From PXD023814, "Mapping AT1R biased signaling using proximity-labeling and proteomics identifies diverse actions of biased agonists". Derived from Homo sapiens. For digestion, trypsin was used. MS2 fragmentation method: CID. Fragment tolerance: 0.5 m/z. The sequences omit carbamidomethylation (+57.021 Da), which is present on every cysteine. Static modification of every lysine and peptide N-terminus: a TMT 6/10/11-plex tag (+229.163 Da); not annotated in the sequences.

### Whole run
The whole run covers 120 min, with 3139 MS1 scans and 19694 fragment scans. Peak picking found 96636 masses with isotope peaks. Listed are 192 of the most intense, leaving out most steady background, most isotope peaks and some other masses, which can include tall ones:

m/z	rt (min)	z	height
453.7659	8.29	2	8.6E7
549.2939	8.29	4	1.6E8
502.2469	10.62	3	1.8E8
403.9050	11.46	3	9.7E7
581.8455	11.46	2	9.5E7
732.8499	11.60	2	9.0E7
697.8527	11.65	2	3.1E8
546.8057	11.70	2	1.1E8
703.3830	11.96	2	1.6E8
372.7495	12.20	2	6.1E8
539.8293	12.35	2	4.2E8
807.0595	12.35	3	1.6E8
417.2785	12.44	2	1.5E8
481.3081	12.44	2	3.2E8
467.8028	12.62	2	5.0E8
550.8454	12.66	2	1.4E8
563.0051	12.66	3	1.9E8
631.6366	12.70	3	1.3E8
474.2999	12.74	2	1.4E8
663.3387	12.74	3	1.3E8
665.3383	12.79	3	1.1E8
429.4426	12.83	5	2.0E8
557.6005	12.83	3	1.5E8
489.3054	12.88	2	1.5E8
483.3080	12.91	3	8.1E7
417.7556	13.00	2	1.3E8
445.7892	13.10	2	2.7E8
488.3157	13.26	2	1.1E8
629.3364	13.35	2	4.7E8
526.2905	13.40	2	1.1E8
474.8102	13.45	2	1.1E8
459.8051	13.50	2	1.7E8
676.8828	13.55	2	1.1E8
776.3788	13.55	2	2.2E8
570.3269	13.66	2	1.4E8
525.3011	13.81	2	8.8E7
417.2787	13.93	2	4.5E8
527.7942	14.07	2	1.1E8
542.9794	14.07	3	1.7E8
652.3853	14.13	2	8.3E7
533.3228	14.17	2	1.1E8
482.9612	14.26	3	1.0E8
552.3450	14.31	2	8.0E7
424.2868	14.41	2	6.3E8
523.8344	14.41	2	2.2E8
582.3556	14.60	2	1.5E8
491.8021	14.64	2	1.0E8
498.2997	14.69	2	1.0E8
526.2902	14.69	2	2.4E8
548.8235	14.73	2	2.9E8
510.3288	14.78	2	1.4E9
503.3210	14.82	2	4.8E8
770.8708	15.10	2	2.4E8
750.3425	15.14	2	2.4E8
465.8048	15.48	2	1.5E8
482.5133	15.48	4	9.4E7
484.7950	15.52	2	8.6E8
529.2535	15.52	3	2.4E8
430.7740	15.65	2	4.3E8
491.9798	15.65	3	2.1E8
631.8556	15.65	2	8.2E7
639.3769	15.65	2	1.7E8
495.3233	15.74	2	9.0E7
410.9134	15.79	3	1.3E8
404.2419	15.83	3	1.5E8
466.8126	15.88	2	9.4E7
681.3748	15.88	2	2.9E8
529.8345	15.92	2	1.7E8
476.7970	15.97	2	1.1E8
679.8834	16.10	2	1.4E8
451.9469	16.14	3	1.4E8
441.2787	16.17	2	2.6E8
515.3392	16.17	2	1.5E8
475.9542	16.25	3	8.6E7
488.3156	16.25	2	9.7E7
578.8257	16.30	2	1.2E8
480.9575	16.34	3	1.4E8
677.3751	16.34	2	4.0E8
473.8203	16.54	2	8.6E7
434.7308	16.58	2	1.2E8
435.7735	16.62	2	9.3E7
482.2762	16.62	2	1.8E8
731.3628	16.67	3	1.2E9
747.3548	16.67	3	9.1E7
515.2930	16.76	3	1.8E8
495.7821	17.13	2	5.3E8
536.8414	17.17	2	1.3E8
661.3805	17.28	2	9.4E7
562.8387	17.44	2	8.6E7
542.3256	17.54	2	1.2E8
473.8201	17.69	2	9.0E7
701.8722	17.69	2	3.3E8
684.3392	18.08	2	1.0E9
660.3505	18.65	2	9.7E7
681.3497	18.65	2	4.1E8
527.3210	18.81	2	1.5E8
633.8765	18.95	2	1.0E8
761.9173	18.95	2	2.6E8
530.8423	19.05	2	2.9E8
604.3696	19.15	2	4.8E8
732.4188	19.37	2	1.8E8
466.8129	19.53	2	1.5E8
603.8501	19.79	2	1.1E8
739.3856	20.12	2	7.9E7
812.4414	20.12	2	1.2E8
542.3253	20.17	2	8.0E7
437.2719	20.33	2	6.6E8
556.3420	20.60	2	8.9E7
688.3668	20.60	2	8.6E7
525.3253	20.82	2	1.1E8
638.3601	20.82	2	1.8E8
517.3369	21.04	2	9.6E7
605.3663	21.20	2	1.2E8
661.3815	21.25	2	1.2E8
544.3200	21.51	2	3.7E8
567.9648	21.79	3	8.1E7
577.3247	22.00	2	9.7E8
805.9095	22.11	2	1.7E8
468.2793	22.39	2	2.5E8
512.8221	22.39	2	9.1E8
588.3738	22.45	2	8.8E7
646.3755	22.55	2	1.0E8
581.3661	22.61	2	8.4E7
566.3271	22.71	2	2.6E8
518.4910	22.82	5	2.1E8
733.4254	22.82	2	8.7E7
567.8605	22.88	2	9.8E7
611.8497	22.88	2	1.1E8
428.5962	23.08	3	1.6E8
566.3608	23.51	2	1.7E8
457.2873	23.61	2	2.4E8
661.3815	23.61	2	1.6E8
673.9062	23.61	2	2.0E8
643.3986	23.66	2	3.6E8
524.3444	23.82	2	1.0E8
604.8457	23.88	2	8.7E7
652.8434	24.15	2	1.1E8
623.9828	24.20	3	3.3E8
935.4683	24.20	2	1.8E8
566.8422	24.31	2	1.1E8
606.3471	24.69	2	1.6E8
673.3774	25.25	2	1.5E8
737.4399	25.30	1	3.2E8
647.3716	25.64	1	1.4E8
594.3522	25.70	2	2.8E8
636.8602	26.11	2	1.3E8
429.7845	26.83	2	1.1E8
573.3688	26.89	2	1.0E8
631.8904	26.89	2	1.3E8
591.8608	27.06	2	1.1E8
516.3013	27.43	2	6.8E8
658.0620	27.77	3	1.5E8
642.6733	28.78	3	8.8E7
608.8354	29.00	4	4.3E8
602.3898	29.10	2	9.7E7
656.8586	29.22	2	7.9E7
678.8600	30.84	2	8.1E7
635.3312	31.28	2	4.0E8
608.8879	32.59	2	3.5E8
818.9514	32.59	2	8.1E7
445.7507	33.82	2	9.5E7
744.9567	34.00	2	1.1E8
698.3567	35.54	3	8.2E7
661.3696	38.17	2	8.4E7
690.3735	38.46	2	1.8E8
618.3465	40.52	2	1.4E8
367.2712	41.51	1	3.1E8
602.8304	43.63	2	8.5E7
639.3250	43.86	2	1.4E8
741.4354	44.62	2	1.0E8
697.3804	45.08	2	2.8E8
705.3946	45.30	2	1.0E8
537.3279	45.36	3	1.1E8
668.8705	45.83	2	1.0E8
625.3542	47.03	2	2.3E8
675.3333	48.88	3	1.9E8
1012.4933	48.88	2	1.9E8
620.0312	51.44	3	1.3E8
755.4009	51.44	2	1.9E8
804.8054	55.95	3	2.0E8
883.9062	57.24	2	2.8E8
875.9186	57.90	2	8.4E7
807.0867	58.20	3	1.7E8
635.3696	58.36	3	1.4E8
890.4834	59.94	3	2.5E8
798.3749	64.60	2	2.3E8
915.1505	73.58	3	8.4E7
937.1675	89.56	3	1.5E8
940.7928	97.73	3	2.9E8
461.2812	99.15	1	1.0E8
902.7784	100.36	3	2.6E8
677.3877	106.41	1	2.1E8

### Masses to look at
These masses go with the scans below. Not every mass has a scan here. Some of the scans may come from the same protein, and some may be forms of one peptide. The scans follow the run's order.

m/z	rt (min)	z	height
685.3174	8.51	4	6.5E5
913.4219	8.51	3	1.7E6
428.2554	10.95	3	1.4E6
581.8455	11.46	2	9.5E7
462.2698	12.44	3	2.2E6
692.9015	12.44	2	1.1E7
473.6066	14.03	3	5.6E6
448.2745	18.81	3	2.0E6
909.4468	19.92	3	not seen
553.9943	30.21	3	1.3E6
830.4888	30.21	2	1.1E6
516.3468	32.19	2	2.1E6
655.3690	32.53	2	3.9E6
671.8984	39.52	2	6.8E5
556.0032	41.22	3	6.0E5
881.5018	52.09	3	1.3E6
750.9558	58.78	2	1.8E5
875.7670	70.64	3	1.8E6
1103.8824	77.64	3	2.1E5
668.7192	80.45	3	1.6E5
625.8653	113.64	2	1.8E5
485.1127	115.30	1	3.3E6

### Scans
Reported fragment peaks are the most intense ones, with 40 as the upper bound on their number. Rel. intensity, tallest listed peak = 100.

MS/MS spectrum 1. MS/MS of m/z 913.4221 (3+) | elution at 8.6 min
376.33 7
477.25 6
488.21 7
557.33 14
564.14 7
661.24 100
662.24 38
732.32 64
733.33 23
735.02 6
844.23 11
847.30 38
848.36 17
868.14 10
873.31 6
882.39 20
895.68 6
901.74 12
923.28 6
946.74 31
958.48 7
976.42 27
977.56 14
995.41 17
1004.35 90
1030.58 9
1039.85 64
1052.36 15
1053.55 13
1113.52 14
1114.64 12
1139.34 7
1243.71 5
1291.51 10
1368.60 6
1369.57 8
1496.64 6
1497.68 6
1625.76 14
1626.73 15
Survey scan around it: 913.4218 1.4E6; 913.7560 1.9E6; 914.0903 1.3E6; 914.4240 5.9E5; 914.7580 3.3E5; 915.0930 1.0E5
Proposed peptide: EECSSTESTQQEHEDAPSTK
Certainty: 99%
From: Pleckstrin homology-like domain family B member 1 (PHLDB1, Q86UU1)
Ion assignments:
y1	376.33
y2	477.25
y3	564.14
y4	661.24
y5	732.32
y6	847.30
y7	976.42
y8	1113.52
y8++	557.33
y13++	844.23
b2	488.21
b6	923.28
b7	1052.36
b8	1139.34
b10	1368.60
b11	1496.64
b12	1625.76
b14++	946.74
b15++	1004.35
b16++	1039.85
y7-H2O	958.48
b16-H2O++	1030.58
y4 M+1	662.24
y5 M+1	733.33
y6 M+1	848.36
y7 M+1	977.56
y8 M+1	1114.64
b11 M+1	1497.68
b12 M+1	1626.73

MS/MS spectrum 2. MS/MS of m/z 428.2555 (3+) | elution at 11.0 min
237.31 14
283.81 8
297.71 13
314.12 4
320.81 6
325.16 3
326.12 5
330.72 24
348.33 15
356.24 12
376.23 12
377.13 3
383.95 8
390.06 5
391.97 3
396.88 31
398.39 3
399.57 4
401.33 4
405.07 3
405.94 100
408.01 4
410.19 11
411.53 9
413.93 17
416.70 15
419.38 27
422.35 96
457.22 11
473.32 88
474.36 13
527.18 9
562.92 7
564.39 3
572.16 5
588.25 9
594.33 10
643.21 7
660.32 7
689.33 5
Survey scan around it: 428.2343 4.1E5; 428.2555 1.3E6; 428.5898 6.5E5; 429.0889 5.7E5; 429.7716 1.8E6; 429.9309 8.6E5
Proposed peptide: NIHTDPK
Certainty: 99%
From: G-protein coupled receptor-associated protein LMBRD2 (LMBRD2, Q68DH5)
Ion assignments:
y1	376.23
y2	473.32
y2++	237.31
y3	588.25
y4	689.33
y5++	413.93
b2	457.22
b3	594.33
b3++	297.71
b4++	348.33
b5++	405.94
b5-H2O++	396.88
precursor-H2O+++	422.35
y1 M+1	377.13
y2 M+1	474.36

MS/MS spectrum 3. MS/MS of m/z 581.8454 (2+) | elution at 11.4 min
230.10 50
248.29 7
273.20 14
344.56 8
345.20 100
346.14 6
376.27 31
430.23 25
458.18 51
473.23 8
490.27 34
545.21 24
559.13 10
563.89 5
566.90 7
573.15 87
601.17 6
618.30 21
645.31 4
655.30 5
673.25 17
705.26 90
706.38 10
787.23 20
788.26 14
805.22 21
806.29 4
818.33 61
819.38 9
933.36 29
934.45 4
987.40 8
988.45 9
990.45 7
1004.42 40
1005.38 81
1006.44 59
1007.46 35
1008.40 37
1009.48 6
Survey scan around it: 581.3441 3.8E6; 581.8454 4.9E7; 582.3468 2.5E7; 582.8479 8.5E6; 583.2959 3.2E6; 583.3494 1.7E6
Proposed peptide: GGNSEIK
Certainty: 30%
Other candidates: VESGNAK, 5%
Different peptides fit this precursor.
From: Endogenous retrovirus group K member 9 Pol protein (ERVK-9, P63128), if the peptide is right
Ion assignments for the leading candidate:
y1	376.27
y3	618.30
y4	705.26
y5	819.38
b3	458.18
b4	545.21
b6	787.23
y3-NH3	601.17
a3	430.23
precursor-H2O++	573.15
y4 M+1	706.38

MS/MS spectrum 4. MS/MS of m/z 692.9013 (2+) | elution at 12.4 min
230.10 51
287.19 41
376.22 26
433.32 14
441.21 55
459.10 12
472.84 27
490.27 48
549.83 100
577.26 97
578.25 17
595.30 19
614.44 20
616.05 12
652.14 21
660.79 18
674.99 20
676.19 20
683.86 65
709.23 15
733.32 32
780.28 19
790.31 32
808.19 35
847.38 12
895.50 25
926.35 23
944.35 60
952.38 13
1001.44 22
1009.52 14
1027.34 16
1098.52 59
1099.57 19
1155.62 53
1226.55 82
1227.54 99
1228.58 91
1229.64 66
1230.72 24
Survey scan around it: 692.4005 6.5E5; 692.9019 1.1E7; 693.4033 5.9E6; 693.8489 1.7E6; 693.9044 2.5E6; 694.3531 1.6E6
Proposed peptide: GPGPGGGVSGGK
Certainty: 99%
From: Arf-GAP domain and FG repeat-containing protein 2 (AGFG2, O95081)
Ion assignments:
y1	376.22
y2	433.32
y3	490.27
y4	577.26
y5	676.19
y6	733.32
y7	790.31
y8	847.38
y9	944.35
y9++	472.84
y10	1001.44
y11	1098.52
y11++	549.83
b1	287.19
b3	441.21
b5	595.30
b6	652.14
b7	709.23
b8	808.19
b9	895.50
b10	952.38
b11	1009.52
y9-H2O	926.35
a8	780.28
precursor-H2O++	683.86
y4 M+1	578.25
y11 M+1	1099.57

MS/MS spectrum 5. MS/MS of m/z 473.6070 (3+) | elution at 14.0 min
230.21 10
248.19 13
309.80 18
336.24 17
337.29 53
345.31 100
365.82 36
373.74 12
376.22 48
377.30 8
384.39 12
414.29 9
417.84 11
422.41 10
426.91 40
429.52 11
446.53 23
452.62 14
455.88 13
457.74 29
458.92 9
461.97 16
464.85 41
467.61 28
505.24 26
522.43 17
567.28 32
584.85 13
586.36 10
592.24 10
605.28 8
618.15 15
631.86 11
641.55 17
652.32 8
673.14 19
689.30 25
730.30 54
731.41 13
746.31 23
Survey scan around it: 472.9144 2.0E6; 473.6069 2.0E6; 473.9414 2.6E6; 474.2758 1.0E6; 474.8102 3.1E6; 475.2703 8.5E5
Proposed peptide: HSIYPSEK
Certainty: 98%
From: G-protein coupled receptor-associated protein LMBRD2 (LMBRD2, Q68DH5)
Ion assignments:
y1	376.22
y2	505.24
y3	592.24
y4	689.30
y4++	345.31
y5++	426.91
b3	567.28
b4	730.30
b4++	365.82
b5++	414.29
b6++	457.74
b7++	522.43
precursor-H2O+++	467.61
y1 M+1	377.30
b4 M+1	731.41

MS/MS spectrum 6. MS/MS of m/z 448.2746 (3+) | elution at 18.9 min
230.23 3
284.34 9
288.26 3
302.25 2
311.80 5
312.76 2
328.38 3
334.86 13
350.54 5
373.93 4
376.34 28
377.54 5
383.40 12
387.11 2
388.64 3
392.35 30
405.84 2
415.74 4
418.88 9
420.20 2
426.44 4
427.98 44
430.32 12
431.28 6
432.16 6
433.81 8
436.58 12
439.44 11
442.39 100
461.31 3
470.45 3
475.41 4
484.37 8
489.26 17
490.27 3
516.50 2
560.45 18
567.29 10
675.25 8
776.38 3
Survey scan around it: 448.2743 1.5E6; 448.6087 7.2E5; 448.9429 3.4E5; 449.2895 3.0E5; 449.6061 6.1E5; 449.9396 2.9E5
Proposed peptide: SLHTDALK
Certainty: 99%
From: Inactive tyrosine-protein kinase PEAK1 (PEAK1, Q9H792)
Ion assignments:
y1	376.34
y2	489.26
y3	560.45
y4	675.25
y5	776.38
y5++	388.64
b2	430.32
b3	567.29
b3++	284.34
b4++	334.86
b5++	392.35
b6++	427.98
b7++	484.37
b5-H2O++	383.40
b6-H2O++	418.88
precursor-H2O+++	442.39
y2 M+1	490.27

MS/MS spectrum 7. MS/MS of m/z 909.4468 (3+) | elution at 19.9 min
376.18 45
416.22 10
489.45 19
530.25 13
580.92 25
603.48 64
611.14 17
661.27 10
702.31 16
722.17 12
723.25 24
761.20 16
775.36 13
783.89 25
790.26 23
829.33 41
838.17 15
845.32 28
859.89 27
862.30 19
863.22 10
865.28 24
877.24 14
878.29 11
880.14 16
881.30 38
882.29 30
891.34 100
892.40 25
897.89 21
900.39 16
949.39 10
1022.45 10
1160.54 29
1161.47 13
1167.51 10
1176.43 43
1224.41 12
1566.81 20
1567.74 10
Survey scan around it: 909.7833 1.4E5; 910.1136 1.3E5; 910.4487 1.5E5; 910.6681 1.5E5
Proposed peptide: TGNSTATCTTNNNPNSCVNIK
Certainty: 99%
From: Potassium voltage-gated channel subfamily A member 3 (KCNA3, P22001)
Ion assignments:
y1	376.18
y2	489.45
y3	603.48
y4	702.31
y6	949.39
y8	1160.54
y8++	580.92
b6	761.20
b8	1022.45
b10	1224.41
b13	1566.81
b13++	783.89
b20++	1176.43
b7-NH3 or y5-NH3	845.32
b7 or y5	862.30
y8 M+1	1161.47
b13 M+1	1567.74

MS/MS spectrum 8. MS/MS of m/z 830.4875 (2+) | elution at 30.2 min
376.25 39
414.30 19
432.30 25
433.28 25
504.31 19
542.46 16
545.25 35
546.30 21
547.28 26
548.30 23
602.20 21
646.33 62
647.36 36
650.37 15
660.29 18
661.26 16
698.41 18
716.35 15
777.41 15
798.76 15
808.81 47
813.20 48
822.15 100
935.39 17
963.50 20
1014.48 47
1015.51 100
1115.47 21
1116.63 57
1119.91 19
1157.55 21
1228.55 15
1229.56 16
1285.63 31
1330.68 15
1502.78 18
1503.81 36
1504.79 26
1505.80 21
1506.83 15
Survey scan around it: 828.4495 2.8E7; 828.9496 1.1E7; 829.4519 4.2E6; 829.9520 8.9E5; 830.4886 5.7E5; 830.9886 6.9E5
Proposed peptide: TTITPQEINGK
Certainty: 99%
From: Alpha-actinin-1 (ACTN1, P12814)
Ion assignments:
y1	376.25
y2	433.28
y3	547.28
y4	660.29
y7	1014.48
y8	1115.47
y9	1228.55
b2	432.30
b3	545.25
b4	646.33
b2-H2O	414.30

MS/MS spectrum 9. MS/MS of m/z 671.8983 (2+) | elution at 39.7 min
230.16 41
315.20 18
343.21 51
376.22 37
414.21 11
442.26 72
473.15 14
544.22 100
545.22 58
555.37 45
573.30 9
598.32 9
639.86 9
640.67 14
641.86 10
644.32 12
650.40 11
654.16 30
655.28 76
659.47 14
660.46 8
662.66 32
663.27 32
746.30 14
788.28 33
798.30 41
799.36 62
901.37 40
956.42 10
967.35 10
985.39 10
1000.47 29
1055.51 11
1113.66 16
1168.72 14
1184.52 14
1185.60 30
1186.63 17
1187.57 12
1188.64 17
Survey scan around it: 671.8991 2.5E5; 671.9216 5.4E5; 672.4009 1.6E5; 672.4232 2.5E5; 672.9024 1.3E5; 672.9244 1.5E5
Proposed peptide: SLDNSPLVIR
Certainty: 95%
From: Protocadherin Fat 3 (FAT3, Q8TDW7)
Ion assignments:
y6++	343.21
y7	798.30
b4	659.47
b5	746.30
b7	956.42
b8	1055.51
b9	1168.72
precursor-H2O++	662.66

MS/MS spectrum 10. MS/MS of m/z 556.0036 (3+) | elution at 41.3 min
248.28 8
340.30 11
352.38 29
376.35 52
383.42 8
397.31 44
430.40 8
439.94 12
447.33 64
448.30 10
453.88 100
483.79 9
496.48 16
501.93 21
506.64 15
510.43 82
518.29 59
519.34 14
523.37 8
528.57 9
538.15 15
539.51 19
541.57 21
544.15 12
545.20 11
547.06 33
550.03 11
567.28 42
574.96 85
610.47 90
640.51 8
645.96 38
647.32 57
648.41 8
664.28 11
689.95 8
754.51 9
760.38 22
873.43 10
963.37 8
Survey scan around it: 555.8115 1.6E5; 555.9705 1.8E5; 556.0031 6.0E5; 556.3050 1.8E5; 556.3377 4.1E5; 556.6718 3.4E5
Proposed peptide: SLHPELLEAAK
Certainty: 99%
From: Rho GTPase-activating protein 5 (ARHGAP5, Q13017)
Ion assignments:
y1	376.35
y2	447.33
y3	518.29
y4	647.32
y5	760.38
y6	873.43
y7++	501.93
b3	567.28
b4	664.28
b5++	397.31
b6++	453.88
b7++	510.43
b8++	574.96
b9++	610.47
b10++	645.96
y2 M+1	448.30
y3 M+1	519.34
y4 M+1	648.41

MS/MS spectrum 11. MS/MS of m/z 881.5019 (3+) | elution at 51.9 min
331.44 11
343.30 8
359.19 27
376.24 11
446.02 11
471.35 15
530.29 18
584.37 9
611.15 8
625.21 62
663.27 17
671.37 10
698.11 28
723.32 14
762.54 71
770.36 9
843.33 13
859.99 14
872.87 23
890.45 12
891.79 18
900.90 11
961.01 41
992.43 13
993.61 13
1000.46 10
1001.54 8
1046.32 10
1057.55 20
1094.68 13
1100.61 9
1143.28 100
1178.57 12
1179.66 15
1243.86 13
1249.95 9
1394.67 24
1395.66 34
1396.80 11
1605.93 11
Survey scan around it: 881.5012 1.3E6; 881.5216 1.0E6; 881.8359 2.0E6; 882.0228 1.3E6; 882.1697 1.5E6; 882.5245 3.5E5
Proposed peptide: EPPGLPAKPPASAQPTDELLR
Certainty: 90%
From: Uncharacterized protein C6orf132 (C6orf132, Q5T0Z8)
Ion assignments:
y4	530.29
y7	843.33
y13	1394.67
y13++	698.11
y16++	961.01
y20+++	762.54
b1	359.19
b5	723.32
b8++	625.21
b14++	900.90
b17++	1057.55
b19++	1178.57

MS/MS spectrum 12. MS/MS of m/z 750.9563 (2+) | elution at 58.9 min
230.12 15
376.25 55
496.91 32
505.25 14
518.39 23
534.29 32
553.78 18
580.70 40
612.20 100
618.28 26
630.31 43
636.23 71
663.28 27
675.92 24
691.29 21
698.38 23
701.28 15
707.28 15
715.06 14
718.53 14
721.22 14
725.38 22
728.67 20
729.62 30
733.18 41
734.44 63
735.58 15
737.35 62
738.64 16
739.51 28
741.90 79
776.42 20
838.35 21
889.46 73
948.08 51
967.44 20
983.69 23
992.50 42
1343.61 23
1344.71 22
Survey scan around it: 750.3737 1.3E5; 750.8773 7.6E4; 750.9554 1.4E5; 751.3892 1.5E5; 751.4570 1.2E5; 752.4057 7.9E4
Proposed peptide: GPLDLIETGK
Certainty: 99%
From: Pleckstrin homology-like domain family B member 1 (PHLDB1, Q86UU1)
Ion assignments:
y1	376.25
y3	534.29
y4	663.28
y5	776.42
y6	889.46
b4	612.20
b5	725.38
b6	838.35
b7	967.44
b5-H2O	707.28
precursor-H2O++	741.90

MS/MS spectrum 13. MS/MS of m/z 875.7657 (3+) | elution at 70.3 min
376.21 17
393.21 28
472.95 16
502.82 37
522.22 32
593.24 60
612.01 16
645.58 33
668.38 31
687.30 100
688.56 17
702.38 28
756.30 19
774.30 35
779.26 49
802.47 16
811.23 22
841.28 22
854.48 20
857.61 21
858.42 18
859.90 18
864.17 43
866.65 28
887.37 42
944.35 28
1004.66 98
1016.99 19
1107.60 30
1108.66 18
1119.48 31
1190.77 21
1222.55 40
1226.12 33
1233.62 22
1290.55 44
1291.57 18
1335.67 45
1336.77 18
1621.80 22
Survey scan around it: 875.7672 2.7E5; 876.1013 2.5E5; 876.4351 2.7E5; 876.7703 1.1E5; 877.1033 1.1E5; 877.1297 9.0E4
Proposed peptide: ACLISLGYDIGNDPQGEAEFAR
Certainty: 99%
From: Alpha-actinin-1 (ACTN1, P12814)
Ion assignments:
y3	393.21
y4	522.22
y5	593.24
y7	779.26
y9++	502.82
y10	1119.48
y11	1233.62
y12	1290.55
y12++	645.58
y13++	702.38
y15++	841.28
b4	687.30
b5	774.30
b6	887.37
b7	944.35
b7++	472.95
b8	1107.60
b9	1222.55
b9++	612.01
b10	1335.67
b10++	668.38
b13	1621.80
b13++	811.23
b14++	859.90
b17++	1016.99
b20++	1190.77
b21++	1226.12
y3-NH3	376.21
b5-H2O	756.30
b13-H2O++	802.47
b8 M+1	1108.66
y12 M+1	1291.57
b10 M+1	1336.77

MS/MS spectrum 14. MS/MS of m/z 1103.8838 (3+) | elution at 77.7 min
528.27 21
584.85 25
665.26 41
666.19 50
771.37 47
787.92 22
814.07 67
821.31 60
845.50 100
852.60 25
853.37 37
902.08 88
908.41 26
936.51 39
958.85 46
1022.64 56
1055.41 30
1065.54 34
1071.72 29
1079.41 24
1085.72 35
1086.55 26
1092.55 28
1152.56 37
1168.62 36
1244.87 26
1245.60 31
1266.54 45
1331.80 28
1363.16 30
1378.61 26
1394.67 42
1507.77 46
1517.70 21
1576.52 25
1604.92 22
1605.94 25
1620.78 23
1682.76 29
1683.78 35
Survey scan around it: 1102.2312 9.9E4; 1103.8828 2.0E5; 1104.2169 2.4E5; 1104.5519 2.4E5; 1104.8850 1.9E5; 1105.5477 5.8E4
Proposed peptide: VVNNDHFLYWGDIIQNSEDGVECK
Certainty: 99%
From: Rho GTPase-activating protein 5 (ARHGAP5, Q13017)
Ion assignments:
y3	665.26
y5	821.31
y6	936.51
y7	1065.54
y8	1152.56
y9	1266.54
y10	1394.67
y11	1507.77
y12	1620.78
y16++	1071.72
b5	771.37
b6	908.41
b7	1055.41
b7++	528.27
b8	1168.62
b8++	584.85
b9	1331.80
b10	1517.70
b11++	787.92
b12++	845.50
b13++	902.08
b14++	958.85
b15++	1022.64
b16++	1079.41
b19++	1245.60
b22-H2O++	1378.61

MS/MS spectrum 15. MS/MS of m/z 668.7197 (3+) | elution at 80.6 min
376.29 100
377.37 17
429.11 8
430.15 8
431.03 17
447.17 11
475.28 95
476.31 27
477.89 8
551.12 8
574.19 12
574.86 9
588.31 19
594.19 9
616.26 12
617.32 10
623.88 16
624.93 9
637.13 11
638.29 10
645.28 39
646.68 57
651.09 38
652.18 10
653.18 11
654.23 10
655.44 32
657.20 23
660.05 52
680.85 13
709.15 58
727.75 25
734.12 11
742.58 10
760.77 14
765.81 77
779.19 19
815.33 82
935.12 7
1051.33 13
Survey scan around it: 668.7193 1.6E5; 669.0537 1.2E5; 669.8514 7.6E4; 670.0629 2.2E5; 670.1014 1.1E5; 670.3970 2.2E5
Proposed peptide: DNEFTVDPVLGLVK
Certainty: 99%
From: Protocadherin Fat 3 (FAT3, Q8TDW7)
Ion assignments:
y1	376.29
y2	475.28
y4	645.28
y6++	429.11
y7++	477.89
b6	935.12
b8++	574.19
b9++	623.88
b12++	765.81
b13++	815.33
y3 or b3	588.31
y11++ or b11++	709.15
y1 M+1	377.37
y2 M+1	476.31

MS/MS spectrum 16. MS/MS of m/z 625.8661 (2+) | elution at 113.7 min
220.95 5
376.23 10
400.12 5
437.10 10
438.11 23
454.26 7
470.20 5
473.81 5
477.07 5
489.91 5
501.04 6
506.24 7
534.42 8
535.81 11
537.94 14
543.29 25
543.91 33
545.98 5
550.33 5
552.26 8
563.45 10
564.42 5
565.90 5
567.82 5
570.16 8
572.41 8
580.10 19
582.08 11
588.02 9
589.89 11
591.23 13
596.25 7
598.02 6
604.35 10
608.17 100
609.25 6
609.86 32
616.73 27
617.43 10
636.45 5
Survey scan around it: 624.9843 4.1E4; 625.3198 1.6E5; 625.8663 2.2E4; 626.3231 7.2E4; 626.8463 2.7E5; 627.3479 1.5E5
Proposed peptide: unassigned

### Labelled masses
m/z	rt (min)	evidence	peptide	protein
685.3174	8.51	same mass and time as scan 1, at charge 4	EECSSTESTQQEHEDAPSTK	PHLDB1
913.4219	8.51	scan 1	EECSSTESTQQEHEDAPSTK	PHLDB1
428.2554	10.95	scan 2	NIHTDPK	LMBRD2
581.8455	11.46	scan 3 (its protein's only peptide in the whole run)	GGNSEIK (only a guess)	ERVK-9, if the peptide is right (rests on one peptide)
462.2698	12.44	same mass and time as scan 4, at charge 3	GPGPGGGVSGGK	AGFG2
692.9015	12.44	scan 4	GPGPGGGVSGGK	AGFG2
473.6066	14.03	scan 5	HSIYPSEK	LMBRD2
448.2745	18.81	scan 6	SLHTDALK	PEAK1
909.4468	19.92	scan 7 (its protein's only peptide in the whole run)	TGNSTATCTTNNNPNSCVNIK	KCNA3 (rests on one peptide)
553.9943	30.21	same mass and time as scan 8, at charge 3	TTITPQEINGK	ACTN1
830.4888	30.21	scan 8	TTITPQEINGK	ACTN1
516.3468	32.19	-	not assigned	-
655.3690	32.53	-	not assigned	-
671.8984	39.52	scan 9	SLDNSPLVIR	FAT3
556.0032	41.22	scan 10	SLHPELLEAAK	ARHGAP5
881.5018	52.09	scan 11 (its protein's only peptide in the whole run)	EPPGLPAKPPASAQPTDELLR	C6orf132 (rests on one peptide)
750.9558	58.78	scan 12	GPLDLIETGK	PHLDB1
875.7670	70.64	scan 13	ACLISLGYDIGNDPQGEAEFAR	ACTN1
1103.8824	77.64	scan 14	VVNNDHFLYWGDIIQNSEDGVECK	ARHGAP5
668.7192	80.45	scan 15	DNEFTVDPVLGLVK	FAT3
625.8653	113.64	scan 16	not assigned	-
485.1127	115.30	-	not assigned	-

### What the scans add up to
- Scans 1 and 12: 2 peptides of Pleckstrin homology-like domain family B member 1 (PHLDB1, Q86UU1). These scans cover residues 22-31 and 689-708 of its 1377 residues.
- Scans 2 and 5: 2 peptides of G-protein coupled receptor-associated protein LMBRD2 (LMBRD2, Q68DH5). These scans cover residues 297-304 and 615-621 of its 695 residues.
- Scans 8 and 13: 2 peptides of Alpha-actinin-1 (ACTN1, P12814). These scans cover residues 593-603 and 773-794 of its 892 residues.
- Scans 9 and 15: 2 peptides of Protocadherin Fat 3 (FAT3, Q8TDW7). These scans cover residues 1790-1799 and 3386-3399 of its 4557 residues.
- Scans 10 and 14: 2 peptides of Rho GTPase-activating protein 5 (ARHGAP5, Q13017). These scans cover residues 66-89 and 1349-1359 of its 1502 residues.